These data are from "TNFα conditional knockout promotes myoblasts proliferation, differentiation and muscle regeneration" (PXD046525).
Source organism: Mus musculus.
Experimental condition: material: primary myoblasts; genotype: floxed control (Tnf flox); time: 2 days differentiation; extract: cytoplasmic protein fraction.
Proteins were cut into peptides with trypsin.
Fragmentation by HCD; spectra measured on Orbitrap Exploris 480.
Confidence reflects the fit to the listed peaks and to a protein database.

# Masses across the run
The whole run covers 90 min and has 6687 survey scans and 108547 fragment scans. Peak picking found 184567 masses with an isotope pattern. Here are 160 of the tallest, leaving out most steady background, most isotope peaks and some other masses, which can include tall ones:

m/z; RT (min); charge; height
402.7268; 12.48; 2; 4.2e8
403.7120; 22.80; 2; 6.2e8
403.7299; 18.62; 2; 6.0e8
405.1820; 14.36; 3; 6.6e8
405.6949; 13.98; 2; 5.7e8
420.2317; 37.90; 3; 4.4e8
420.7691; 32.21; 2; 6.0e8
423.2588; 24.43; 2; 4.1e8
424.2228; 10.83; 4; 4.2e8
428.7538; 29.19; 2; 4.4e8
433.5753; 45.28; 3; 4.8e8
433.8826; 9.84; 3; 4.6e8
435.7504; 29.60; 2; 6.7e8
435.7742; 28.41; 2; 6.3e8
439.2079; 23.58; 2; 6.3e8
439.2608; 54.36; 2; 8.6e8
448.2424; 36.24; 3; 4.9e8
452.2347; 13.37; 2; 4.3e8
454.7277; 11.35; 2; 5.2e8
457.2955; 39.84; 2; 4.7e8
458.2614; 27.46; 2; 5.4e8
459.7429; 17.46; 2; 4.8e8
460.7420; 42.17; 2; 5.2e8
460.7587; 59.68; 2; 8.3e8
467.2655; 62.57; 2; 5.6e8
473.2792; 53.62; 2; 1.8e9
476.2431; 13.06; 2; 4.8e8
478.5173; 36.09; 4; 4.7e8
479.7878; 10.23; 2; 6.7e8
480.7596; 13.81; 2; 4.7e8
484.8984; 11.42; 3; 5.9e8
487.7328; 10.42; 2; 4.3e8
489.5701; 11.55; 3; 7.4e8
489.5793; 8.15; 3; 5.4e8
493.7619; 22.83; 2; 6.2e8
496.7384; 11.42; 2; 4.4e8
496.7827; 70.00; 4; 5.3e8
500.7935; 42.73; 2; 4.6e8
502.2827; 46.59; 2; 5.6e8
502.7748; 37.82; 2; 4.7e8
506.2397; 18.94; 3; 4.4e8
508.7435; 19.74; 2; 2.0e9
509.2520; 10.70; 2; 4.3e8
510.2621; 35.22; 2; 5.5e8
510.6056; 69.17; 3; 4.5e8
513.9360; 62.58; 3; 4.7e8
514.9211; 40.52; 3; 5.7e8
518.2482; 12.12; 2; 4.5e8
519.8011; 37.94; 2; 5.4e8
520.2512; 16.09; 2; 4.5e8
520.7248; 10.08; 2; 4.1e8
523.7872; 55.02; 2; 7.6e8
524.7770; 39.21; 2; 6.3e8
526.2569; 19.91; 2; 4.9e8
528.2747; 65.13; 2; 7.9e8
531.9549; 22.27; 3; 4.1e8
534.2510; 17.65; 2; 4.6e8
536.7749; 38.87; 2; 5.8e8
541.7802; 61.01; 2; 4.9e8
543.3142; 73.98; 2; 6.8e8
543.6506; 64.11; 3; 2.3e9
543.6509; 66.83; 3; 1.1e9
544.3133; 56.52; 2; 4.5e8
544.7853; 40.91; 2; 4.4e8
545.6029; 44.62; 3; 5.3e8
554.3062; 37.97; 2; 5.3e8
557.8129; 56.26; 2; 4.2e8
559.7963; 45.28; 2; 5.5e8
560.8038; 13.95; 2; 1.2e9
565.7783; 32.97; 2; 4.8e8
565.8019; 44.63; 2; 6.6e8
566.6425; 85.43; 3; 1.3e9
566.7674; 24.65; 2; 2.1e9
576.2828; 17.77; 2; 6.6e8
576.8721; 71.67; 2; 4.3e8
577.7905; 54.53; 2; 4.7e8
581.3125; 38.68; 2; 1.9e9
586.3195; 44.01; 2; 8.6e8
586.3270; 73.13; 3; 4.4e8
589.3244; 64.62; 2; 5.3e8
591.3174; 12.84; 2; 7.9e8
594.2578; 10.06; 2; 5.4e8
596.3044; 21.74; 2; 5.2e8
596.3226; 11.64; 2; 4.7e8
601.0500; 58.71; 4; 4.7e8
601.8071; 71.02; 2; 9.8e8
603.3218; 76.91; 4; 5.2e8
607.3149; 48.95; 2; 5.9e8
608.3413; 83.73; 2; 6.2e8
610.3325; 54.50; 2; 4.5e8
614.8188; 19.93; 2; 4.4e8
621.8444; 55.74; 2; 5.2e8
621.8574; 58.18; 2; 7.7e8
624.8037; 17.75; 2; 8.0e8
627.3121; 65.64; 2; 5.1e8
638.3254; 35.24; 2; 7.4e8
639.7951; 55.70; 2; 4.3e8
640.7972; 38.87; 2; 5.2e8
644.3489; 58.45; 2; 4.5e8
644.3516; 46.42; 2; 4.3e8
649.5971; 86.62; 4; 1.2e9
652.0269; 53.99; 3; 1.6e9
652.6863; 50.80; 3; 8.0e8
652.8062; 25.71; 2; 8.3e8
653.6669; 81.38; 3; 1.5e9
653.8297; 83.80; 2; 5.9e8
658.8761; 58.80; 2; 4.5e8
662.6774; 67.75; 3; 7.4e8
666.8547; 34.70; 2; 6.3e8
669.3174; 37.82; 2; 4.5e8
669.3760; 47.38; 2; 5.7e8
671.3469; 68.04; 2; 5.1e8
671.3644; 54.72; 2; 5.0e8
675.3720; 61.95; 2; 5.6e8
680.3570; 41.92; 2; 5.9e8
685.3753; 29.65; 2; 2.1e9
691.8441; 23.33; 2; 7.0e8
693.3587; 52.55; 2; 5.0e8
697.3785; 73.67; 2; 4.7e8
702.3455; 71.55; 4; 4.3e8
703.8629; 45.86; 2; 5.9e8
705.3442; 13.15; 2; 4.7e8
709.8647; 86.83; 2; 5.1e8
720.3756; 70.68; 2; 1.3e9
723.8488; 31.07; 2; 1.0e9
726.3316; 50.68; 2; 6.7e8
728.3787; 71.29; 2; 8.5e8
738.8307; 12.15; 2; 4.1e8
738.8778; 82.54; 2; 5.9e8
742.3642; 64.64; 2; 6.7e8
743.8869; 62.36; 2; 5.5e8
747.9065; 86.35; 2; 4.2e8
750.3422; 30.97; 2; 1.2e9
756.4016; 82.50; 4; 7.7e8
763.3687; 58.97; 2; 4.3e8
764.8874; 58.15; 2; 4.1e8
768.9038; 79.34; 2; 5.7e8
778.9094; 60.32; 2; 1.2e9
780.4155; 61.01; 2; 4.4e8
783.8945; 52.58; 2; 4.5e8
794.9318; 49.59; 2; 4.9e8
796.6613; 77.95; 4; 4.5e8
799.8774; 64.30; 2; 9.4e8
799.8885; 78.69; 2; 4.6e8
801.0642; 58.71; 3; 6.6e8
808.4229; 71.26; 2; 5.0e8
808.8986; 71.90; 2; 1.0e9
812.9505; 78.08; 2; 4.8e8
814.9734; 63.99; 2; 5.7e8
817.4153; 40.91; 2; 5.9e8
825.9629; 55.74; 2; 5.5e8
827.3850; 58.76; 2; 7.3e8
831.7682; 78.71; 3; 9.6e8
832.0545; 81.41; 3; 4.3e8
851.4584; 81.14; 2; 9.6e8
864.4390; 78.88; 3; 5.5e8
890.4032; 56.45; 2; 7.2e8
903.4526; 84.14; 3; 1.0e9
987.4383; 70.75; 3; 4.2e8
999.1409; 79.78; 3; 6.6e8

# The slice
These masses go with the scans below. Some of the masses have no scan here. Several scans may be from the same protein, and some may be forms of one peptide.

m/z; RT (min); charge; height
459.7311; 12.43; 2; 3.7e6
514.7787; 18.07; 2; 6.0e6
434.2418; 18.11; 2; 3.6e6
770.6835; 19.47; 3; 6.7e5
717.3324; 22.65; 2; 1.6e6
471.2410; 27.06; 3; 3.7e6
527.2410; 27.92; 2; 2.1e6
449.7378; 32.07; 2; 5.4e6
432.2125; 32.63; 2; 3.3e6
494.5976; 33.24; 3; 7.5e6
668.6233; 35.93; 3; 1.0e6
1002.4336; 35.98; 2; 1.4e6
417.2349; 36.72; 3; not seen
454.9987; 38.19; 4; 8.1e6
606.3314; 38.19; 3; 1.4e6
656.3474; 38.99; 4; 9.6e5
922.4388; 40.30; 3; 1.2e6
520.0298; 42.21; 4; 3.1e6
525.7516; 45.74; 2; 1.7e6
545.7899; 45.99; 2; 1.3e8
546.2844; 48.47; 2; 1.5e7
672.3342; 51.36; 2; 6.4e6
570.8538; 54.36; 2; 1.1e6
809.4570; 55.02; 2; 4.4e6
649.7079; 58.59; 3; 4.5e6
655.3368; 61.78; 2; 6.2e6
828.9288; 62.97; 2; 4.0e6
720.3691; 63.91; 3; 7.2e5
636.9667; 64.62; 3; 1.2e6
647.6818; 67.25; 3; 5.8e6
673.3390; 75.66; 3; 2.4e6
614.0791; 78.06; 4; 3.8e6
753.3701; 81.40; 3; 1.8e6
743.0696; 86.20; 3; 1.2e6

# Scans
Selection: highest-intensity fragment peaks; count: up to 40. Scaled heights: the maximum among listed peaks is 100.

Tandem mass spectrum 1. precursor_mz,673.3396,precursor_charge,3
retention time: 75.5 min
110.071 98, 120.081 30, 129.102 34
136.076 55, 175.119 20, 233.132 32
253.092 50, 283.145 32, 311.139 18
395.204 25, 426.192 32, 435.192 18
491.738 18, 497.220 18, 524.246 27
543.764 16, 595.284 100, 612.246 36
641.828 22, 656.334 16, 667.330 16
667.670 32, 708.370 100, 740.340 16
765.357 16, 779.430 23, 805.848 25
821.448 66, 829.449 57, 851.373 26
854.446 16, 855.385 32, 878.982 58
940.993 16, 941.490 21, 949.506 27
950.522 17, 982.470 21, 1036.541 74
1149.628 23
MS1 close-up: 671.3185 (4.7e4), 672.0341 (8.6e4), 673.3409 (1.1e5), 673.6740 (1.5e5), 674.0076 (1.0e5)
Fragment ions: H immonium 110.071, Y immonium 136.076, y1 175.119, b2 253.092, y3 395.204, b7-H2O^2 426.192, b7^2 435.192, b8^2 491.738, b4 497.220, y4 524.246, y5 595.284, b5 612.246, parent-H2O^3 667.330, parent-NH3^3 667.670, y6 708.370, b6 740.340, y7 821.448, b7-H2O 851.373, y8 949.506, b8 982.470, y9 1036.541, y10 1149.628
Interpretation: HDMLDKEISQLIAEGYR, 99%
Source protein: Isoform 2 of DNA repair protein SWI5 homolog (Swi5, Q8K3D3-2) (or a close relative)

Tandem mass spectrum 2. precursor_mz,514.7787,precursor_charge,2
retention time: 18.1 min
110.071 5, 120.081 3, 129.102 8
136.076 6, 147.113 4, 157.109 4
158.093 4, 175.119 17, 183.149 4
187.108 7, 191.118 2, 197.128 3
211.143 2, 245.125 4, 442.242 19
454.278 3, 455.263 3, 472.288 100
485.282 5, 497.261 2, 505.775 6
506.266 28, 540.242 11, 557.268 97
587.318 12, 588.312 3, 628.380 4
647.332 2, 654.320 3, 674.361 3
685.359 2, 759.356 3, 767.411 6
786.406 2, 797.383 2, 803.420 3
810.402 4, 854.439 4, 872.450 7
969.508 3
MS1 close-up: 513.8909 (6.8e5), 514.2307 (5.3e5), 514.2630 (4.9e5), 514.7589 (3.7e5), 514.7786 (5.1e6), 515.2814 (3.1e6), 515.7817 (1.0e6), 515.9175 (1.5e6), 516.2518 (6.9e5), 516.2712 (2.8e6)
Fragment ions: y1-H2O 157.109, y1-NH3 158.093, y1 175.119, internal PL-CO 183.149, internal PL 211.143, y2-NH3 245.125, b4 442.242, y4-H2O 454.278, y4-NH3 455.263, y4 472.288, parent-H2O^2 505.775, parent-NH3^2 506.266, b5-NH3 540.242, b5 557.268, y5 587.318, b6 654.320, y7 759.356, b7 767.411, b8 854.439, y8 872.450
Interpretation: RLGDDPLSR, 99%
Source protein: Eukaryotic translation initiation factor 3 subunit A (Eif3a, P23116)

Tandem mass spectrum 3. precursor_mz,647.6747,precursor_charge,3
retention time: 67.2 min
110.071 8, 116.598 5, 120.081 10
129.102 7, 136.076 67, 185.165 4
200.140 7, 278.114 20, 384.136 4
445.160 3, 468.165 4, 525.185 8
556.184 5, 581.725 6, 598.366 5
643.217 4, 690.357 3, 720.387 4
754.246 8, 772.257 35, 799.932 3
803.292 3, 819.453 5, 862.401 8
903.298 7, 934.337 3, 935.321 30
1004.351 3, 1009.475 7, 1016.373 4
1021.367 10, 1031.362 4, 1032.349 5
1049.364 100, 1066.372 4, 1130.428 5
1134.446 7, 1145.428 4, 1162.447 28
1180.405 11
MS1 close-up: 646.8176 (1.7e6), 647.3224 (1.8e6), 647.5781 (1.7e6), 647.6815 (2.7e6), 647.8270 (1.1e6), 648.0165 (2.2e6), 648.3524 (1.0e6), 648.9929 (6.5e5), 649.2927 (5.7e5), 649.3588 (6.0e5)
Fragment ions: H immonium 110.071, F immonium 120.081, a2 185.165, y6 690.357, b6 720.387, b7 819.453, y8 862.401, y9 1009.475
Interpretation: LVPHLC(cam)VLFGDSNSQVR, 90%
Source protein: Isoform 2 of CLIP-associating protein 2 (Clasp2, Q8BRT1-5) (or a close relative)

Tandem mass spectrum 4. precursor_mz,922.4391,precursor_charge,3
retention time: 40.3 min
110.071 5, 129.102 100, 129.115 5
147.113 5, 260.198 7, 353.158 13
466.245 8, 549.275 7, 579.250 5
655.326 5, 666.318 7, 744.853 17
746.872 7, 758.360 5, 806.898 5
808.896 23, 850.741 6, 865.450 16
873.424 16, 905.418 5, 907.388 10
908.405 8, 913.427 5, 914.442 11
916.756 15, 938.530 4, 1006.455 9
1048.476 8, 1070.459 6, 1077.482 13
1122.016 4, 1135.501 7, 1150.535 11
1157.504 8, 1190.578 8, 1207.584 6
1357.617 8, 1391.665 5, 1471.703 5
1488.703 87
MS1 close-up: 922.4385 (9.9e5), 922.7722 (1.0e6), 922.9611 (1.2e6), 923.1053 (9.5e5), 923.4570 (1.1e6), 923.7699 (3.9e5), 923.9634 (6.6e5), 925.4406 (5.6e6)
Fragment ions: H immonium 110.071, y1-H2O 129.102, y1 147.113, b3 353.158, b4 466.245, y6 579.250, b12^2 655.326, b14-NH3^2 746.872, y25^3 850.741, parent-NH3^3 916.756, y11 1070.459, y22^2 1122.016, y23^2 1150.535, y12 1157.504, b11-H2O 1190.578, y14 1357.617, b13-NH3 1391.665
Interpretation: TNHIGHTGYLNTVTVSPDGSLC(cam)ASGGK with a sodium ion in place of a proton (+21.982 Da) (unlocalised), 40%
Source protein: Small ribosomal subunit protein RACK1 (Rack1, P68040), if the peptide is right

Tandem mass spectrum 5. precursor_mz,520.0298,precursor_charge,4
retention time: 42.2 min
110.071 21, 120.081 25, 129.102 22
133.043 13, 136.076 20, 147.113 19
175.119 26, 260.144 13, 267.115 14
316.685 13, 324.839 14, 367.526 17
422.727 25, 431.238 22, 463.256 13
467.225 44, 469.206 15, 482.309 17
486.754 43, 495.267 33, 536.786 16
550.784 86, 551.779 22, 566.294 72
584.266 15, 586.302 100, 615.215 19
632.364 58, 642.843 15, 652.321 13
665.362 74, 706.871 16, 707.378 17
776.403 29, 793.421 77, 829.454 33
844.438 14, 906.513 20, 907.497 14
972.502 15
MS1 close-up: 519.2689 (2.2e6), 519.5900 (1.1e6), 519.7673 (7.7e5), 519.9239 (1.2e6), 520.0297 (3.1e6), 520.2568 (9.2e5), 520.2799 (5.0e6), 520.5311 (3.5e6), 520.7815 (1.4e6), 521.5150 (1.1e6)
Fragment ions: H immonium 110.071, Y immonium 136.076, y1 175.119, b5^2 260.144, b6^2 316.685, b9^3 324.839, b10^3 367.526, b8^2 422.727, y3 467.225, internal PDQQ 469.206, b9^2 486.754, b10^2 550.784, y4 566.294, b11^2 586.302, b6 632.364, b12^2 642.843, y5 665.362, b13^2 706.871, b13^2 iso1 707.378, y6 793.421, b8 844.438, y7 906.513, b9 972.502
Interpretation: RPGHALPDQQALQVVYER, 99%
Source protein: ADP-ribosylation factor-binding protein GGA2 (Gga2, Q6P5E6)

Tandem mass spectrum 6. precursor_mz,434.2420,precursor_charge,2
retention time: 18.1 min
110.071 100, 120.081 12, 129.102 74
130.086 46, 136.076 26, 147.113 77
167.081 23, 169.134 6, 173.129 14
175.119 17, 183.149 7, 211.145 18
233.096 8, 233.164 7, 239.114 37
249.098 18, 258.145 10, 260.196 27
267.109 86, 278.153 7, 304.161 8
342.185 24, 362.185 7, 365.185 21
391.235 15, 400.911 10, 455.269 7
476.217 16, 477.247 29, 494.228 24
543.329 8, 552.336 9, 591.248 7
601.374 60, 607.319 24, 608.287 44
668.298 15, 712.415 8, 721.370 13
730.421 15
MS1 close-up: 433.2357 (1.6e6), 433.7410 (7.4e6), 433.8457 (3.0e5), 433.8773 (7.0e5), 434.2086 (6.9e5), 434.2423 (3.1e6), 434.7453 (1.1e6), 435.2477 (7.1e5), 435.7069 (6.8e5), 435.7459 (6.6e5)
Fragment ions: H immonium 110.071, y1-H2O 129.102, y1-NH3 130.086, y1 147.113, internal PI-CO 183.149, internal PI 211.145, a2 239.114, b2-H2O 249.098, y2 260.196, b2 267.109, internal PIM 342.185, y3 391.235, internal PIML 455.269, b4 477.247, y5 601.374, b5 608.287, b6 721.370, y6 730.421
Interpretation: HEPIMLK, 98%
Source protein: Eukaryotic translation initiation factor 3 subunit A (Eif3a, P23116)

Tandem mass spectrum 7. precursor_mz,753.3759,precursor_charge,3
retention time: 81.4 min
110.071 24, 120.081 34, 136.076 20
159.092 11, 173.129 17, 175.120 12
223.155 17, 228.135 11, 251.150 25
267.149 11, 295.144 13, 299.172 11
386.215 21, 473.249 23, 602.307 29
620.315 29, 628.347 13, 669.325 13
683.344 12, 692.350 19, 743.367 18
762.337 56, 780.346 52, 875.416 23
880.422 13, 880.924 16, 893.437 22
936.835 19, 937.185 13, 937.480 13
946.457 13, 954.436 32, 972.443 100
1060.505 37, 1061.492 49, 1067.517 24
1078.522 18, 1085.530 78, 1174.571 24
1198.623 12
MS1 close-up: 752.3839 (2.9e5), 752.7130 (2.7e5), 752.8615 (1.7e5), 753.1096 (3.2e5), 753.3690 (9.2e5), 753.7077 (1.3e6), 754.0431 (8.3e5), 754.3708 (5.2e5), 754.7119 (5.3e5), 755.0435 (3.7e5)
Fragment ions: none made
Interpretation: no peptide assigned

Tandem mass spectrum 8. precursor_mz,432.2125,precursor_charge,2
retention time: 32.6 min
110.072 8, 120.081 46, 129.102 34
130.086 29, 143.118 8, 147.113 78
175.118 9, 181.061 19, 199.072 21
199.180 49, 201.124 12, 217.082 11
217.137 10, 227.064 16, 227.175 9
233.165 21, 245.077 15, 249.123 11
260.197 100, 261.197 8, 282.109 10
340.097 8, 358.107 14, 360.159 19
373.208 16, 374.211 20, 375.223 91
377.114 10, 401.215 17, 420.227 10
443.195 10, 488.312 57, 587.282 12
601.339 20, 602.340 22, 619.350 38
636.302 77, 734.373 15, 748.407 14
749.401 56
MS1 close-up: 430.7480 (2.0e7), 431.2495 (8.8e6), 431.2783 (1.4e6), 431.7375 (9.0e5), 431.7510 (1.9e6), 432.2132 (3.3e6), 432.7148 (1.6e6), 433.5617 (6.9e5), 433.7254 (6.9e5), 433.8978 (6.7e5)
Fragment ions: y1-H2O 129.102, y1-NH3 130.086, y1 147.113, a2 217.082, b2-H2O 227.064, b2 245.077, y2 260.197, b3-H2O 358.107, internal DMI 360.159, y3 375.223, y4 488.312, y5-H2O 601.339, y5 619.350, y6 734.373
Interpretation: EDMIDIK, 99%
Source protein: Ras-related protein Rab-6A (Rab6a, P35279)

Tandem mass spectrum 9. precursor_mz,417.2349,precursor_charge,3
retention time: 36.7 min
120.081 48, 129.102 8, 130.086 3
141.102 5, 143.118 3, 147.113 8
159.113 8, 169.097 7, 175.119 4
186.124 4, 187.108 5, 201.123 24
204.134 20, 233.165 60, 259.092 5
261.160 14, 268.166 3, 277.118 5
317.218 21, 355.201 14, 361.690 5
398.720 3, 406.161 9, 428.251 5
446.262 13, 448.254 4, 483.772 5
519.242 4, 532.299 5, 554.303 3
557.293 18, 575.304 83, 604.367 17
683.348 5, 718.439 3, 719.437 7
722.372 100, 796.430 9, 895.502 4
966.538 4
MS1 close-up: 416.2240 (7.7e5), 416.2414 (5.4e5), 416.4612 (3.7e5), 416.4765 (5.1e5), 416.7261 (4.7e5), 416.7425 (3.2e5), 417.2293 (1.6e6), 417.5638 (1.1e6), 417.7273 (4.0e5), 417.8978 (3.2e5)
Fragment ions: a2 159.113, b2-H2O 169.097, y1 175.119, b2 187.108, b4 355.201, y6^2 398.720, y7^2 448.254, y8^2 483.772, y9^2 532.299, y4 554.303, y5 683.348, y6 796.430, y7 895.502, y8 966.538
Interpretation: VSPAVIEHLER, 90%
Source protein: Glutamyl-tRNA(Gln) amidotransferase subunit C, mitochondrial (Gatc, Q8CBY0)
Looks chimeric with: LFEELGK, charge 2, m/z 418.23; its peaks: y1 147.113, y2 204.134, b2 261.160, y3 317.218, y4 446.262, b4 519.242, y5 575.304, y6 722.372

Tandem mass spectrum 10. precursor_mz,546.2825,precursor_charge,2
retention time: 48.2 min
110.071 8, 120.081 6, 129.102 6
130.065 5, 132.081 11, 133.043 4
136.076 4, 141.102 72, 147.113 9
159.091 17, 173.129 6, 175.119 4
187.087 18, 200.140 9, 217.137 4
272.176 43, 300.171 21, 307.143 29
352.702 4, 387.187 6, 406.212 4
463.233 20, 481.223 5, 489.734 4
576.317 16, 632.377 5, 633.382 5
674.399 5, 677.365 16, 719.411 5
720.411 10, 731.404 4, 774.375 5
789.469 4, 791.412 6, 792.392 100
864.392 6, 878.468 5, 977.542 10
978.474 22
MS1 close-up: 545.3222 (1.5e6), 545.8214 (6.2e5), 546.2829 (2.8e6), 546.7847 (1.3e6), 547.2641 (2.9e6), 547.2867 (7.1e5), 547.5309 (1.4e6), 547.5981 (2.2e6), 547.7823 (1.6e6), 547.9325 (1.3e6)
Fragment ions: y1-H2O 129.102, C(cam) immonium 133.043, y1 147.113, W immonium 159.091, a2 272.176, b2 300.171, y2 307.143, internal N(deam)TLG 387.187, y3 406.212, y4 463.233, y8-NH3^2 481.223, y8^2 489.734, y5 576.317, y6 677.365, y7-H2O 774.375, y7 792.392, y8 978.474
Interpretation: LWN(deam)TLGVC(cam)K, 99%
Source protein: Small ribosomal subunit protein RACK1 (Rack1, P68040)

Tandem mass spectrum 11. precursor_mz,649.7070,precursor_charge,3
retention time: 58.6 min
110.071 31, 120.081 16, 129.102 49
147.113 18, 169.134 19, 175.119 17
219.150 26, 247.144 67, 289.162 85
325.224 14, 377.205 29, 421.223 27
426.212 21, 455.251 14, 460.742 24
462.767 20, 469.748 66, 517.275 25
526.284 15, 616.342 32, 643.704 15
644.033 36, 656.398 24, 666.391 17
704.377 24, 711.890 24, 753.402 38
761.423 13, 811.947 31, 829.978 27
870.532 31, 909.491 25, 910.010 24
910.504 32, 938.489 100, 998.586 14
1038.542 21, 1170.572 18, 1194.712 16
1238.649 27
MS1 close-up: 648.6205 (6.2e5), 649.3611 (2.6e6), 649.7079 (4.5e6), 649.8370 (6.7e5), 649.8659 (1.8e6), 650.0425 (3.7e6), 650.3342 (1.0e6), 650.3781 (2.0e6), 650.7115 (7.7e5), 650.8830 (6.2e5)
Fragment ions: H immonium 110.071, y1 175.119, y2 289.162, b3 325.224, y6^2 377.205, y8^2 455.251, y4 517.275, y5 616.342, parent-H2O^3 643.704, parent-NH3^3 644.033, b13^2 666.391, y13^2 711.890, y6 753.402, y14^2 761.423, y15^2 811.947, b16^2 829.978, y8 909.491, y17^2 910.010, y17^2 iso1 910.504, y9 1038.542, b12 1194.712, y11 1238.649
Interpretation: KPVTVAISLEGVHVIDNR, 99%
Source protein: FERM domain-containing protein 8 (Frmd8, Q3UFK8)

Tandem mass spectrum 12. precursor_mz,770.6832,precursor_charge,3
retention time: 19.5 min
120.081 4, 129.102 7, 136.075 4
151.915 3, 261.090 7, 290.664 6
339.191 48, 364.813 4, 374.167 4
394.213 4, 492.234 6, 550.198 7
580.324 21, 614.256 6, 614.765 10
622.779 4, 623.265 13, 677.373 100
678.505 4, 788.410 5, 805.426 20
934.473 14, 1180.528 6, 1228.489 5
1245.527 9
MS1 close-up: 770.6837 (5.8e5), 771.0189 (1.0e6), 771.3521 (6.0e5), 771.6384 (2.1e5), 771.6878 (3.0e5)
Fragment ions: internal ME 261.090, y6^2 290.664, y7^2 339.191, y6 580.324, b12-H2O^2 614.256, b12^2 623.265, y7 677.373, y8-NH3 788.410, y8 805.426, y9 934.473, y11 1180.528, b12-NH3 1228.489, b12 1245.527
Interpretation: QSKPEDSASAEDMEQPPGPGPR, 90%
Source protein: Gem-associated protein 5 (Gemin5, Q8BX17)

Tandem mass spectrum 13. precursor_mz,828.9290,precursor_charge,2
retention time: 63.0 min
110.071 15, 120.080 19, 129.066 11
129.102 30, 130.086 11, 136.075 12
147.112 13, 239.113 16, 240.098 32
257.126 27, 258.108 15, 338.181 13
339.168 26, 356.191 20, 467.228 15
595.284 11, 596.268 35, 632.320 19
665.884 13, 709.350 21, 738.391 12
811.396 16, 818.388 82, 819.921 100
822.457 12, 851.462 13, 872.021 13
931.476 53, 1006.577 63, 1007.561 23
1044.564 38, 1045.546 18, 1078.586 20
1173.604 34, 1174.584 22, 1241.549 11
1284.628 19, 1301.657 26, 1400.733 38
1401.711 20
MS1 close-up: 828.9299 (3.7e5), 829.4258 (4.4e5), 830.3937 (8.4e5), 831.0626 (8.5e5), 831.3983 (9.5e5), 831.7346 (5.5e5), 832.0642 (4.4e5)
Fragment ions: y1-H2O 129.102, y1-NH3 130.086, y1 147.112, b2-H2O 239.113, b2-NH3 240.098, b2 257.126, internal QE 258.108, b3-H2O 338.181, b3-NH3 339.168, b3 356.191, b4-NH3 467.228, b5-H2O 595.284, b5-NH3 596.268, y5 632.320, b6-NH3 709.350, y7 818.388, parent-H2O^2 819.921, y8 931.476, y9 1044.564, y10 1173.604, y11-NH3 1284.628, y11 1301.657, y12 1400.733
Interpretation: QQVQELLGELDEQK, 99%
Source protein: Epidermal growth factor receptor substrate 15 (Eps15, P42567)

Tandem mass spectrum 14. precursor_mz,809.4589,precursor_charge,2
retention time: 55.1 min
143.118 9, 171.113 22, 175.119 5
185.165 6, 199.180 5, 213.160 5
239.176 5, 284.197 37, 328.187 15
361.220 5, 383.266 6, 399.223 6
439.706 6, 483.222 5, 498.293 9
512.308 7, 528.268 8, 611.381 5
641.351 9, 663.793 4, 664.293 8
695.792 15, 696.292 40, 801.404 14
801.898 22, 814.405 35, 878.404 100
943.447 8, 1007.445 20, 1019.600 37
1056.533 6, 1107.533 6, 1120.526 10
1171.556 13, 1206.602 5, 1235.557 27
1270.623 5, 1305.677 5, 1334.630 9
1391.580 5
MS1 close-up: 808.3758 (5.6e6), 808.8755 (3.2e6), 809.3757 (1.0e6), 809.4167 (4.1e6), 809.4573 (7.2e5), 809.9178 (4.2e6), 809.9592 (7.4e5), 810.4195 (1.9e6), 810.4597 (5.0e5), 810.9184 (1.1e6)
Fragment ions: y1 175.119, b6-NH3 483.222, y11 1019.600
Interpretation: VSAGNAVPAAVGAIPAPR, 60%
Source protein: ADP-ribosylation factor-binding protein GGA2 (Gga2, Q6P5E6), if the peptide is right
Looks chimeric with: AVLVDLEPGTM(ox)DSVR, charge 2, m/z 809.41; its peaks: b2 171.113, b3 284.197, y3 361.220, b4 383.266, b5 498.293, b6 611.381, y8 878.404, y9 1007.445, y10 1120.526, y11 1235.557, y12 1334.630

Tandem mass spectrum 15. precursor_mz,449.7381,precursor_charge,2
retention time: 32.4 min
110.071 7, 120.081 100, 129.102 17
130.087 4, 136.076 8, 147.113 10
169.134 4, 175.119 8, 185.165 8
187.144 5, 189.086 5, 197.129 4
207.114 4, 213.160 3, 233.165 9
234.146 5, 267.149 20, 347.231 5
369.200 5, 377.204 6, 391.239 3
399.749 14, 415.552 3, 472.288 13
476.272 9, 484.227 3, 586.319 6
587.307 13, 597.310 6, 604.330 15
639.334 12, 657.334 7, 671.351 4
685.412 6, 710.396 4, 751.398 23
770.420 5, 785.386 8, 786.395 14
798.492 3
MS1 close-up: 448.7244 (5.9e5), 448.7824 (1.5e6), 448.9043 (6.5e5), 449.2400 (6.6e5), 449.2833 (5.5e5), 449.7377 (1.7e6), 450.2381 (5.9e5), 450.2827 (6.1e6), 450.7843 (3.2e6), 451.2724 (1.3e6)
Fragment ions: F immonium 120.081, y1-H2O 129.102, y1-NH3 130.087, y1 147.113, y2 234.146, a2 267.149, y3 347.231, y4 476.272, y5-H2O 586.319, y5-NH3 587.307, y5 604.330, y6 751.398
Interpretation: FFQELSK, 90%

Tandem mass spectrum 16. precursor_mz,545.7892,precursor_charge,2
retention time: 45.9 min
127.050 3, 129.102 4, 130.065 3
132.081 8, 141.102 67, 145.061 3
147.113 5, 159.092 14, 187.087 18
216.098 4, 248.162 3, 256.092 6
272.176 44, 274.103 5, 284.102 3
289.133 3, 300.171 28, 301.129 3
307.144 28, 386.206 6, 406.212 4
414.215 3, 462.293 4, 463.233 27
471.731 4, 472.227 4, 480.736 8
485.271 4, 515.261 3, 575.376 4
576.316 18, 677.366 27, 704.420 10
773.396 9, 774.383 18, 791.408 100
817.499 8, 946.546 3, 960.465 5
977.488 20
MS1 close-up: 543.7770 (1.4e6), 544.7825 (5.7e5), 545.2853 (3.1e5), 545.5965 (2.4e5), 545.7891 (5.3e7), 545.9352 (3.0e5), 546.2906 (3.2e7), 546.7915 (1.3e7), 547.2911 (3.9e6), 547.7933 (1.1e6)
Compared with scan 10, this peptide measures about 0.99 Da lighter. Recurring here: scan 10's b2, y1, y2, y3, y4, y5 and y6. Moved by the same mass: that scan's y7 to 791.408, y8 to 977.488.
Fragment ions: y1-H2O 129.102, y1 147.113, W immonium 159.092, internal NT 216.098, a2 272.176, y2-H2O 289.133, b2 300.171, internal WN 301.129, y2 307.144, internal NTLG 386.206, y3 406.212, b3 414.215, y4 463.233, y8-NH3^2 480.736, b4 515.261, y5 576.316, y6 677.366, y7-H2O 773.396, y7-NH3 774.383, y7 791.408, y8-NH3 960.465, y8 977.488
Interpretation: LWNTLGVC(cam)K, 99%
Source protein: Small ribosomal subunit protein RACK1 (Rack1, P68040)
Looks chimeric with: GSELEITLTK, charge 2, m/z 545.81; its peaks: b2 145.061, y2 248.162, b3 274.103, y4 462.293, y5 575.376, y6 704.420, y7 817.499, y8 946.546

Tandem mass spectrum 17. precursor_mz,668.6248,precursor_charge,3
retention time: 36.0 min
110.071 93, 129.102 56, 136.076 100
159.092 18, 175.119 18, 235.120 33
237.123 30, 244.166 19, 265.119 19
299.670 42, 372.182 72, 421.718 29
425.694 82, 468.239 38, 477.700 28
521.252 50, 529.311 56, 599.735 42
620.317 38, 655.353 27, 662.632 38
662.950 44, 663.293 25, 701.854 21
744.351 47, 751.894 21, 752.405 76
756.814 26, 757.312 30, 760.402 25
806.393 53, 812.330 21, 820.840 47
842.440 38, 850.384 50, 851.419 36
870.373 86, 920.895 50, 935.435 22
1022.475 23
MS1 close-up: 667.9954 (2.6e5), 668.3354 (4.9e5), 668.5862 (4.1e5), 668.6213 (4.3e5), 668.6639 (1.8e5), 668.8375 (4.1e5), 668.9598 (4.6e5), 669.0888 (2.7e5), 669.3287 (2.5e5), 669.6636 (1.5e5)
Fragment ions: H immonium 110.071, Y immonium 136.076, W immonium 159.092, y1 175.119, a2 237.123, b2 265.119, y4 521.252, b10^2 599.735, y5 620.317, parent-NH3^3 662.950, y12^2 756.814, y12^2 iso1 757.312, y6 806.393, y13-NH3^2 812.330, y13^2 820.840, y14^2 870.373, y15^2 920.895, y7 935.435, y8 1022.475
Interpretation: YTVQDESHSEWVSC(cam)VR and a sodium ion in place of a proton (+21.982 Da), position not fixed by the fragments, 90%
Source protein: Small ribosomal subunit protein RACK1 (Rack1, P68040)

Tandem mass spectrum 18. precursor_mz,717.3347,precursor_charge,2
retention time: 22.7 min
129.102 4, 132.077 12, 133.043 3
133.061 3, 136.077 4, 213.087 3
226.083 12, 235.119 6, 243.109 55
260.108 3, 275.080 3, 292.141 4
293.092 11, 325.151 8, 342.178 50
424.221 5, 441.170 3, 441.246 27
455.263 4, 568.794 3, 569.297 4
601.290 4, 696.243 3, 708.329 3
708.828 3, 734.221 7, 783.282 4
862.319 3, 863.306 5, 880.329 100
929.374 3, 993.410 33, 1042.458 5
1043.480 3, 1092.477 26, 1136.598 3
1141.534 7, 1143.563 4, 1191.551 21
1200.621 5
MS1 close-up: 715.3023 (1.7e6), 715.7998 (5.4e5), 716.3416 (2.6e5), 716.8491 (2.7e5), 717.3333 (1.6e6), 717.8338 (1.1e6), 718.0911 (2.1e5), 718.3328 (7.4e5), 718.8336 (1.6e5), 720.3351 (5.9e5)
Fragment ions: y1-H2O 129.102, C(cam) immonium 133.043, b2-NH3 226.083, b2 243.109, internal C(cam)N 275.080, b3-NH3 325.151, b3 342.178, b4-NH3 424.221, b4 441.246, y5 696.243, parent-H2O^2 708.329, parent-H2O^2 iso1 708.828, internal PSC(cam)C(cam)ND 734.221, y6 783.282, y7-H2O 862.319, y7-NH3 863.306, y7 880.329, y8 993.410, y9 1092.477, y10 1191.551
Interpretation: NQVVIPSC(cam)C(cam)NDK, 90%
Source protein: ADP-ribosylation factor-binding protein GGA2 (Gga2, Q6P5E6)

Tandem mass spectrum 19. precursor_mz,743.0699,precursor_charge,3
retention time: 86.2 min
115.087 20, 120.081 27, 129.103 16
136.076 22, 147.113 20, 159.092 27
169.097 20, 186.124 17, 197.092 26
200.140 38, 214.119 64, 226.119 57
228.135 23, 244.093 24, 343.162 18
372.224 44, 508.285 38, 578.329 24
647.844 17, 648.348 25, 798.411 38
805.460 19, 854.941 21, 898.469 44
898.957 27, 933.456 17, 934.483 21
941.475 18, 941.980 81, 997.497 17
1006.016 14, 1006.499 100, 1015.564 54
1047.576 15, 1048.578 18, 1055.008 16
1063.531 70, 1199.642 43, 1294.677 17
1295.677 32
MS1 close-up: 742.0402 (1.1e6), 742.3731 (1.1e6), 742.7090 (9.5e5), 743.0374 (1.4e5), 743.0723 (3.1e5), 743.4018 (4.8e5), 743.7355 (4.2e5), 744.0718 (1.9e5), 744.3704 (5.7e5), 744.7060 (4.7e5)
Fragment ions: F immonium 120.081, y1-H2O 129.103, Y immonium 136.076, y1 147.113, a2 200.140, b2 228.135, y3 372.224, y9^2 508.285, y9 1015.564, y11 1199.642
Interpretation: NLLDLFSPQPSPGLNYVPQK, 90%
Source protein: ADP-ribosylation factor-binding protein GGA2 (Gga2, Q6P5E6)

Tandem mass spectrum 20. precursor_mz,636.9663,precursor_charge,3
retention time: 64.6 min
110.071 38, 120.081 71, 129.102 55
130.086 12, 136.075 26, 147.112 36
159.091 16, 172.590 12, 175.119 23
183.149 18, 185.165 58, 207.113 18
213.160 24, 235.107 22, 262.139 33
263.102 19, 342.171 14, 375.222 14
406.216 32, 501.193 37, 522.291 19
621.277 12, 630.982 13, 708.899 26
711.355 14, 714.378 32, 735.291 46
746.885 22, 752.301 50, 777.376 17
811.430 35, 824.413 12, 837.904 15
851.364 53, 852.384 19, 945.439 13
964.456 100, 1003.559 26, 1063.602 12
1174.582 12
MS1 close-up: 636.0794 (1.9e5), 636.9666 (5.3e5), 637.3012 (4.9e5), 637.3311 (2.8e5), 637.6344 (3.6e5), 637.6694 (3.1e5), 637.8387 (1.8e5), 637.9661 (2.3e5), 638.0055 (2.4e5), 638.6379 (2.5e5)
Fragment ions: F immonium 120.081, y1-H2O 129.102, y1-NH3 130.086, y1 147.112, W immonium 159.091, internal IV-CO 185.165, a2 207.113, internal IV 213.160, b2 235.107, y2 262.139, internal PNSSN(deam) 501.193, b7 735.291, y6 752.301, y7 851.364, b9 945.439, y8 964.456, y10 1174.582
Interpretation: FSPNSSN(deam)PIIVSC(cam)GWDK, 50%; else FSPN(deam)SSNPIIVSC(cam)GWDK, 40%
These differ only in where the modification sits.
Source protein: Small ribosomal subunit protein RACK1 (Rack1, P68040)

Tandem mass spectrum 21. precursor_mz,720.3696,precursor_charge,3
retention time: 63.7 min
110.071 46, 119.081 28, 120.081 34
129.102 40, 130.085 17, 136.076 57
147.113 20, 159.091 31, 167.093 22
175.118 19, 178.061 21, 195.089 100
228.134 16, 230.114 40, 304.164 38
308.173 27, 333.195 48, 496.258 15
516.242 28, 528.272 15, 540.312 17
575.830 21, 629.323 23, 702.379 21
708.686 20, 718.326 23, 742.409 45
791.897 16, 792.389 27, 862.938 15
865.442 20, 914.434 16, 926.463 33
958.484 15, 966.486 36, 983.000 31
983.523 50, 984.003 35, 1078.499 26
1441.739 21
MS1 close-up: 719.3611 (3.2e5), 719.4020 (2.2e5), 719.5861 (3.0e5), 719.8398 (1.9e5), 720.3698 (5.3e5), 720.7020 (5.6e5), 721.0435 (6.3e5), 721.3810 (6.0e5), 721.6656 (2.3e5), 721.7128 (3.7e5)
Fragment ions: H immonium 110.071, F immonium 120.081, y1-H2O 129.102, y1-NH3 130.085, y1 147.113, W immonium 159.091, a2 167.093, b2 195.089, b3 308.173, y2 333.195, b7 718.326, b14^2 791.897, y15^2 926.463, y16^2 983.000, y11 1441.739
Interpretation: GHLESGHPELFHQLMLWK, 90%
Source protein: Gem-associated protein 5 (Gemin5, Q8BX17)

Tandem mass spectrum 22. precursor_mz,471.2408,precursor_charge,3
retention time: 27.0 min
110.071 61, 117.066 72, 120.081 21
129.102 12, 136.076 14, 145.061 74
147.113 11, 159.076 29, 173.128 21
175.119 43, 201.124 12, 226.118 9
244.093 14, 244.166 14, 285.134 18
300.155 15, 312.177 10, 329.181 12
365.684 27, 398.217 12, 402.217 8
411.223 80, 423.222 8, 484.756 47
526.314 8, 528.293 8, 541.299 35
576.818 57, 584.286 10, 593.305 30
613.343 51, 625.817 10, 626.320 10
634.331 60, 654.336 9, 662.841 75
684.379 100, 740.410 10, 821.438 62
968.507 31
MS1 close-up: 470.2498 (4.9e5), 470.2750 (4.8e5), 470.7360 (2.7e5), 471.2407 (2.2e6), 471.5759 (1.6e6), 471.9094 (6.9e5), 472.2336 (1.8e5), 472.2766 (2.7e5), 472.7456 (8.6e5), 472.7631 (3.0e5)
Fragment ions: H immonium 110.071, a2 117.066, F immonium 120.081, b2 145.061, internal AS 159.076, y1 175.119, internal GN(deam)A 244.093, internal FH 285.134, internal N(deam)AL 300.155, y2 312.177, internal LFH 398.217, y7-H2O^2 402.217, y7^2 411.223, y11^3 423.222, y8^2 484.756, y4 526.314, y9^2 541.299, y10^2 576.818, y5 613.343, y11-NH3^2 625.817, y11-NH3^2 iso1 626.320, y11^2 634.331, y12^2 662.841, y6 684.379, y7 821.438, y8 968.507
Interpretation: SGN(deam)ALFHASTLHR, 99%
Source protein: Eukaryotic translation initiation factor 3 subunit A (Eif3a, P23116)

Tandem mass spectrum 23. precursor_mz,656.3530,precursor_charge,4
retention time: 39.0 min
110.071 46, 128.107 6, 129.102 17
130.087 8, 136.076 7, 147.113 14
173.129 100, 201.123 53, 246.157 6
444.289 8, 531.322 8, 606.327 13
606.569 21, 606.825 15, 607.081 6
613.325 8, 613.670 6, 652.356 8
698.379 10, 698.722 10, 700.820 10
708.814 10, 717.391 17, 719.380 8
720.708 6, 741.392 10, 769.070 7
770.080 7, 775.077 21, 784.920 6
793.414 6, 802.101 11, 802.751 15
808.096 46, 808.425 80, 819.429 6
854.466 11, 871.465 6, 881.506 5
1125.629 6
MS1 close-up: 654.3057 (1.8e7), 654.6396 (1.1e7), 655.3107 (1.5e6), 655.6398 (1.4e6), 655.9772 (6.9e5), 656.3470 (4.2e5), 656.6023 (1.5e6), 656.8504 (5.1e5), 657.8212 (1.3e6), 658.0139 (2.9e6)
Fragment ions: H immonium 110.071, y1-H2O 129.102, y1-NH3 130.087, y1 147.113, a2 173.129, b2 201.123, y4 444.289, y5 531.322, y21^4 606.327, y18^3 698.379, y6 717.391, y19^3 741.392, y20^3 775.077, y21^3 808.096, y21^3 iso1 808.425, b15-H2O^2 819.429, y7 854.466, y15^2 871.465, y10 1125.629
Interpretation: TVVTEHTLHQHTISALHWSPTVK, 90%
Source protein: Gem-associated protein 5 (Gemin5, Q8BX17)

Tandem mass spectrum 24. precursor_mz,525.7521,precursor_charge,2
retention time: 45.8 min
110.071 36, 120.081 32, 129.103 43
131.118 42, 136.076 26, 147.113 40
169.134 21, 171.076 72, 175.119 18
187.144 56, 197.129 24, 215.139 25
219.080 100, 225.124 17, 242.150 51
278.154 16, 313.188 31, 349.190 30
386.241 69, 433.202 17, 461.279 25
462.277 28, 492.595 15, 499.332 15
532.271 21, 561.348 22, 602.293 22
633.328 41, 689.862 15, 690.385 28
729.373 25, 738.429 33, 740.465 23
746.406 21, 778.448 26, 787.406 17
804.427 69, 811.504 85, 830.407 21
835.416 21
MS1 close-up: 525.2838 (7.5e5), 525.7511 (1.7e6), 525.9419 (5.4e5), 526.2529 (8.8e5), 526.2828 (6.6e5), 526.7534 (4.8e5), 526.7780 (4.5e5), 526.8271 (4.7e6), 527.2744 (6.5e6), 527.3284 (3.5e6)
Fragment ions: y1-H2O 129.103, y1 147.113, a2 219.080, y2 278.154, y3 349.190, y4 462.277, y5 561.348, y6 690.385, y7-NH3 787.406, y7 804.427
Interpretation: DMNEVLAMK, 99%
Source protein: Ankyrin repeat and MYND domain-containing protein 2 (Ankmy2, Q3TPE9)

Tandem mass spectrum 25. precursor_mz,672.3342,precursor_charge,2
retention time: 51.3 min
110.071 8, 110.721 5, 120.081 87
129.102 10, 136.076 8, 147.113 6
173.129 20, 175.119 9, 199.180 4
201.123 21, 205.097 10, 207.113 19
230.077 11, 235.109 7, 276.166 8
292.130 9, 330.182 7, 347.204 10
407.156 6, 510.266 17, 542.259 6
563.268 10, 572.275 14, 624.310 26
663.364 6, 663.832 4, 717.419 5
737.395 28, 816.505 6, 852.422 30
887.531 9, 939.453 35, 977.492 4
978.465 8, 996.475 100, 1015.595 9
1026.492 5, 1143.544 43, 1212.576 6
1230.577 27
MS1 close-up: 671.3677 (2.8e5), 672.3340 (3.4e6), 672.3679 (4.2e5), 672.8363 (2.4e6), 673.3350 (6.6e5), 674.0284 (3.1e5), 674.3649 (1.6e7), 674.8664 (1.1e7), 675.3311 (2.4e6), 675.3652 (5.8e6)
Fragment ions: F immonium 120.081, Y immonium 136.076, a2 173.129, y1 175.119, b2 201.123, internal FG 205.097, internal SF-CO 207.113, internal SF 235.109, y2 276.166, internal SFG 292.130, b3-H2O 330.182, y3 347.204, internal FGSD 407.156, y4 510.266, y10-H2O^2 563.268, y10^2 572.275, y5 624.310, y6 737.395, y7 852.422, y8 939.453, y9-H2O 978.465, y9 996.475, y10 1143.544, y11 1230.577
Interpretation: LSFGSDLNYATR, 99%
Source protein: Eukaryotic translation initiation factor 3 subunit A (Eif3a, P23116)

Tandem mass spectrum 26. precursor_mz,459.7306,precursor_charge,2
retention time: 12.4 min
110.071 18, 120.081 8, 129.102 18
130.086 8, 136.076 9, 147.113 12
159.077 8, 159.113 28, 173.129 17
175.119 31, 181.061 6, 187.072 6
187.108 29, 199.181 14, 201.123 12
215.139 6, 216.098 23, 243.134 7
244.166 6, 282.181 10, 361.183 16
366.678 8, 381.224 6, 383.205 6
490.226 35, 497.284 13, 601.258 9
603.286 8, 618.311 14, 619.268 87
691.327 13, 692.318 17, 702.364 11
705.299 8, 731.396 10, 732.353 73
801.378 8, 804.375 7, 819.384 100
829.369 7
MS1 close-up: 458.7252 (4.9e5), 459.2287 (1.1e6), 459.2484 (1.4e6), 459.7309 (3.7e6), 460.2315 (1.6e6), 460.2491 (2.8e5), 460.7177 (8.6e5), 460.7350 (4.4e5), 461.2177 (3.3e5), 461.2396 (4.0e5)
Fragment ions: internal EG-CO 159.077, a2 159.113, internal SI-CO 173.129, y1 175.119, internal EG 187.072, b2 187.108, internal SI 201.123, internal IE-CO 215.139, internal IE 243.134, b3-H2O 282.181, y3 361.183, y6^2 366.678, y4 490.226, y5-H2O 601.258, y5 619.268, y6 732.353, y7-H2O 801.378, y7 819.384
Interpretation: VSIEEGER, 99%
Source protein: Ras-related protein Rab-6A (Rab6a, P35279)

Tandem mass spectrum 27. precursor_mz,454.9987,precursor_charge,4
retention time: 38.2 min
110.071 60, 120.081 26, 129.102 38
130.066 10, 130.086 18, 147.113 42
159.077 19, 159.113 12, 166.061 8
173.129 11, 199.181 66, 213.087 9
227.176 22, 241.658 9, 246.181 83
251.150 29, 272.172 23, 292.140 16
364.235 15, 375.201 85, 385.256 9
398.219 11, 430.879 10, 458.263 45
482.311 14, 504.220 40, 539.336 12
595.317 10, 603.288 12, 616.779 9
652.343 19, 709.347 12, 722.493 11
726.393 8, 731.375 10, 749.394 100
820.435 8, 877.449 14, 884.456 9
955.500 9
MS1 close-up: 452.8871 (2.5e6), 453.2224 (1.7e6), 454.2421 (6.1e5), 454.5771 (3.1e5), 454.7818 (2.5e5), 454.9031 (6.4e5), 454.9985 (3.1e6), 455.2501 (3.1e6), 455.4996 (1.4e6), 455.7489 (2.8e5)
Fragment ions: H immonium 110.071, F immonium 120.081, y1-H2O 129.102, y1-NH3 130.086, y1 147.113, internal TG 159.077, a2 199.181, internal PD 213.087, b2 227.176, y2 246.181, internal LH 251.150, internal PGH 292.140, internal LLH 364.235, y7^2 375.201, internal LHF 398.219, y4 458.263, internal PGHPD 504.220, y5 595.317, internal PGHPDV 603.288, y6 652.343, y7 749.394, y8 820.435, y9 877.449
Interpretation: ILLHFSQTGAPGHPDVK, 99%
Source protein: ADP-ribosylation factor-binding protein GGA2 (Gga2, Q6P5E6)

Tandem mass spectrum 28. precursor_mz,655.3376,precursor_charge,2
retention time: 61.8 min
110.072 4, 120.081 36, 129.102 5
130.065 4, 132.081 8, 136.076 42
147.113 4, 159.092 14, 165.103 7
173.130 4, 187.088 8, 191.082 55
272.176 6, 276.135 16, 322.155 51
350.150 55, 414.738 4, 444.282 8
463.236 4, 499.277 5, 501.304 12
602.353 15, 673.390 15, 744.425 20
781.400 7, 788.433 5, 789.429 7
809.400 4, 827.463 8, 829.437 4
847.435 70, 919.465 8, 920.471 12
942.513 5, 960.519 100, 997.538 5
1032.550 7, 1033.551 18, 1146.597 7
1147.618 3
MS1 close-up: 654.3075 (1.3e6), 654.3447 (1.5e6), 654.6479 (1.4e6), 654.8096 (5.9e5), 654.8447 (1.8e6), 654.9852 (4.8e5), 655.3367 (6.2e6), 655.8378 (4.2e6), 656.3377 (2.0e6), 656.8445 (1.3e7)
Fragment ions: y1-H2O 129.102, Y immonium 136.076, y1 147.113, W immonium 159.092, a2 322.155, b2 350.150, y4 444.282, b3 463.236, y5 501.304, y6 602.353, y7 673.390, y8 744.425, y9 847.435, y10-H2O 942.513, y10 960.519, y11 1146.597
Interpretation: YWLCAATGPSIK, 99%
Source protein: Small ribosomal subunit protein RACK1 (Rack1, P68040)

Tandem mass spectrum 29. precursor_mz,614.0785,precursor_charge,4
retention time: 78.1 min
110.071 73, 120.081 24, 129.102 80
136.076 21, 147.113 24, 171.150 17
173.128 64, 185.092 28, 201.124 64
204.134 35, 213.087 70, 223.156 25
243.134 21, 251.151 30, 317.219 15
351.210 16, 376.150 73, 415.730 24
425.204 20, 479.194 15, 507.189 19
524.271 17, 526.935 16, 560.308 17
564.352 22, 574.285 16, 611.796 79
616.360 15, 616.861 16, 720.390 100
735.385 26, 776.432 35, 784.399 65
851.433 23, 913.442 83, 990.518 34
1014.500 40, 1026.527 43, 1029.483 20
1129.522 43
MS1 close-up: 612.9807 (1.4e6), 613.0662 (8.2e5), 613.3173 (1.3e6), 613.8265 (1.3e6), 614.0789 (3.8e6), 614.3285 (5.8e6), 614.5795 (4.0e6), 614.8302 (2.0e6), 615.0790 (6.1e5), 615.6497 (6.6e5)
Fragment ions: H immonium 110.071, y1-H2O 129.102, Y immonium 136.076, y1 147.113, y2 204.134, a2 223.156, b2 251.151, y3 317.219, b6^2 351.210, b7^2 415.730, b13^3 526.935, b5 564.352, b10^2 611.796, y11^2 616.360, y11^2 iso1 616.861, y7 776.432
Interpretation: HISLLHEYNDIKDVSQMLLGK, 99%
Source protein: Isoform 2 of DNA repair protein SWI5 homolog (Swi5, Q8K3D3-2) (or a close relative)

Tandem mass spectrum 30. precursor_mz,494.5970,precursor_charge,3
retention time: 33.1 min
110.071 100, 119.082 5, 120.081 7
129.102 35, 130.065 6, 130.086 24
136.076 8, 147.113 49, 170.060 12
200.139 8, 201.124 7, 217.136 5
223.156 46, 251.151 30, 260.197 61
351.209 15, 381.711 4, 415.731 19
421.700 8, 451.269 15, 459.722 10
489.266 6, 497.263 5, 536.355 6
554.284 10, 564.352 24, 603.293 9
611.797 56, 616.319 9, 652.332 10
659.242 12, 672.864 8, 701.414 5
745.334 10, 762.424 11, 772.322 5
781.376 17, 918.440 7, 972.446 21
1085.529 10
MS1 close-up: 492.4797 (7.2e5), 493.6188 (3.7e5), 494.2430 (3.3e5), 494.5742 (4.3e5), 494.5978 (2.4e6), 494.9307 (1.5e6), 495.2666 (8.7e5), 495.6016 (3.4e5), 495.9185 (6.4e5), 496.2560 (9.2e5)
Compared with scan 29, this peptide measures about 971.52 Da lighter. Recurring here: that scan's b2, b5, b6^2, b7^2, b10^2 and y1.
Fragment ions: H immonium 110.071, y1-H2O 129.102, y1-NH3 130.086, Y immonium 136.076, y1 147.113, internal IS 201.124, a2 223.156, b2 251.151, y2 260.197, b6^2 351.209, b7^2 415.731, b4 451.269, y7^2 459.722, y4 489.266, b8^2 497.263, a5 536.355, b9^2 554.284, b5 564.352, b10^2 611.797, y10^2 616.319, y5 652.332, y11^2 672.864, b6 701.414, y6 781.376, y7 918.440
Interpretation: HISLLHEYNDIK, 99%
Source protein: Isoform 2 of DNA repair protein SWI5 homolog (Swi5, Q8K3D3-2) (or a close relative)

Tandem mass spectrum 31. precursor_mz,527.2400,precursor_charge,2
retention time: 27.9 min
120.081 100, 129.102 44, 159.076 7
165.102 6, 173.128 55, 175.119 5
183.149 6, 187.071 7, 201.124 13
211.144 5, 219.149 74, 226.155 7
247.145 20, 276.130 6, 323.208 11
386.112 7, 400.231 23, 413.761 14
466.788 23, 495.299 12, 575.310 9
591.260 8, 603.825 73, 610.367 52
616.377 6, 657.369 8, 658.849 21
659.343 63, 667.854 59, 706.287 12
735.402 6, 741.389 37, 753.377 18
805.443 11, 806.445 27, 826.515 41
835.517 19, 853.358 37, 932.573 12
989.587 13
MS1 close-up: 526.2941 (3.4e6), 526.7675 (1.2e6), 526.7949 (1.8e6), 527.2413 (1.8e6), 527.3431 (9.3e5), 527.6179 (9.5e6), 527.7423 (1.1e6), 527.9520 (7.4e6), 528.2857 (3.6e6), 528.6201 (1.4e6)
Fragment ions: F immonium 120.081, y1-H2O 129.102, a2 173.128, b2 201.124, y5 591.260, y6 706.287, y7 853.358
Interpretation: SIFDADEEK, 90%
Source protein: ADP-ribosylation factor-binding protein GGA2 (Gga2, Q6P5E6)

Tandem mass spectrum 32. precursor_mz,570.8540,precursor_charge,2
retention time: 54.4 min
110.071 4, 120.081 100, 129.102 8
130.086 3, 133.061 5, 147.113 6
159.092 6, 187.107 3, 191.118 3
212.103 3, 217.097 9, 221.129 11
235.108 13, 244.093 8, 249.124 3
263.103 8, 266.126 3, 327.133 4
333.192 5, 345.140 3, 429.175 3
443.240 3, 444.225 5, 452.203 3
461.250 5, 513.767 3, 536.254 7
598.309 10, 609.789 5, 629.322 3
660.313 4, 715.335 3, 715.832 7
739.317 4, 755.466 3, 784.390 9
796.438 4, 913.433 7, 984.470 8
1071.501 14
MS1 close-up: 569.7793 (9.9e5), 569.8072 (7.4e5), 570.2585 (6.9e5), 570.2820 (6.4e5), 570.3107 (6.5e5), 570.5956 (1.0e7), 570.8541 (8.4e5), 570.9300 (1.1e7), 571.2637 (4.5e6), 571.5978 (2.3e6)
Fragment ions: y1-H2O 129.102, y1-NH3 130.086, y1 147.113, y2-NH3 187.107, b6 598.309, y7 755.466
Interpretation: KSGLPDLILGK, 90%
Source protein: Epidermal growth factor receptor substrate 15 (Eps15, P42567)
Looks chimeric with: FDQTFSAEWHQWK, charge 3, m/z 570.60; its peaks: b2 263.103, y2 333.192, y3 461.250, y5 784.390, y6 913.433, y7 984.470, y8 1071.501

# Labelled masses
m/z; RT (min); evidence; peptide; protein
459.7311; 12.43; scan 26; VSIEEGER; Rab6a
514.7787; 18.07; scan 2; RLGDDPLSR; Eif3a
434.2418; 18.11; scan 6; HEPIMLK; Eif3a
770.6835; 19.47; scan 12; QSKPEDSASAEDMEQPPGPGPR; Gemin5
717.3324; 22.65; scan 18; NQVVIPSC(cam)C(cam)NDK; Gga2
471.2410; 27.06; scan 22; SGN(deam)ALFHASTLHR; Eif3a
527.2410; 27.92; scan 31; SIFDADEEK; Gga2
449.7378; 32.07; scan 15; FFQELSK; -
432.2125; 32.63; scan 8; EDMIDIK; Rab6a
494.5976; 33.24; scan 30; HISLLHEYNDIK; Swi5 (or a close relative)
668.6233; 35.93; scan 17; YTVQDESHSEWVSC(cam)VR plus a sodium ion in place of a proton (+21.982 Da), site not determined; Rack1
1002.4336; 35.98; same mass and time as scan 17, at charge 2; YTVQDESHSEWVSC(cam)VR with a sodium ion in place of a proton (+21.982 Da) (unlocalised); Rack1
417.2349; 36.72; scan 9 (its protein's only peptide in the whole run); VSPAVIEHLER; Gatc (rests on one peptide)
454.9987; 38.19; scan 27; ILLHFSQTGAPGHPDVK; Gga2
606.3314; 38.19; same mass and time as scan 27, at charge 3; ILLHFSQTGAPGHPDVK; Gga2
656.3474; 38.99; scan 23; TVVTEHTLHQHTISALHWSPTVK; Gemin5
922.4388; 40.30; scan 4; TNHIGHTGYLNTVTVSPDGSLC(cam)ASGGK with a sodium ion in place of a proton (+21.982 Da); the site is not settled (only a guess); Rack1, if the peptide is right
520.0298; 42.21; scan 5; RPGHALPDQQALQVVYER; Gga2
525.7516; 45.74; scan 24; DMNEVLAMK; Ankmy2
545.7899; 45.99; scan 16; LWNTLGVC(cam)K; Rack1
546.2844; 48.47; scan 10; LWN(deam)TLGVC(cam)K; Rack1
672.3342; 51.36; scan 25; LSFGSDLNYATR; Eif3a
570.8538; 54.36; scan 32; KSGLPDLILGK; Eps15
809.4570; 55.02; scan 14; VSAGNAVPAAVGAIPAPR (uncertain); Gga2, if the peptide is right
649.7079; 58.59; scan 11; KPVTVAISLEGVHVIDNR; Frmd8
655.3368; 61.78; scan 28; YWLCAATGPSIK; Rack1
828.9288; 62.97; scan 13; QQVQELLGELDEQK; Eps15
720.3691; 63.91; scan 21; GHLESGHPELFHQLMLWK; Gemin5
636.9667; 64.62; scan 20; FSPNSSN(deam)PIIVSC(cam)GWDK (site uncertain); Rack1
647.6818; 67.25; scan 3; LVPHLC(cam)VLFGDSNSQVR; Clasp2 (or a close relative)
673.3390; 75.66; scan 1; HDMLDKEISQLIAEGYR; Swi5 (or a close relative)
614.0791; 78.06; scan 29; HISLLHEYNDIKDVSQMLLGK; Swi5 (or a close relative)
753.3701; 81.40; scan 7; unknown; -
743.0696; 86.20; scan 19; NLLDLFSPQPSPGLNYVPQK; Gga2

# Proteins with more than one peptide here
- Scans 1, 29 and 30: 3 peptides of Isoform 2 of DNA repair protein SWI5 homolog (Swi5, Q8K3D3-2). These scans cover residues 56-72 and 79-99 of its 121 residues. Each could also come from a close relative.
- Scans 2, 6, 22 and 25: 4 peptides of Eukaryotic translation initiation factor 3 subunit A (Eif3a, P23116). These scans cover residues 47-53, 286-298, 491-502 and 877-885 of its 1344 residues.
- Scans 5, 18, 19, 27 and 31: 5 peptides of ADP-ribosylation factor-binding protein GGA2 (Gga2, Q6P5E6). These scans cover residues 185-193, 256-273, 376-387, 408-427 and 489-505 of its 603 residues. Scan 14 may belong here too.
- Scans 8 and 26: 2 peptides of Ras-related protein Rab-6A (Rab6a, P35279). These scans cover residues 136-143 and 186-192 of its 208 residues.
- Scans 10, 16, 17, 20 and 28: 4 peptides of Small ribosomal subunit protein RACK1 (Rack1, P68040). These scans cover residues 131-172 and 246-257 of its 317 residues. Scan 4 may belong here too.
- Scans 12, 21 and 23: 3 peptides of Gem-associated protein 5 (Gemin5, Q8BX17). These scans cover residues 100-122, 911-928 and 1313-1334 of its 1502 residues.
- Scans 13 and 32: 2 peptides of Epidermal growth factor receptor substrate 15 (Eps15, P42567). These scans cover residues 45-55 and 392-405 of its 897 residues.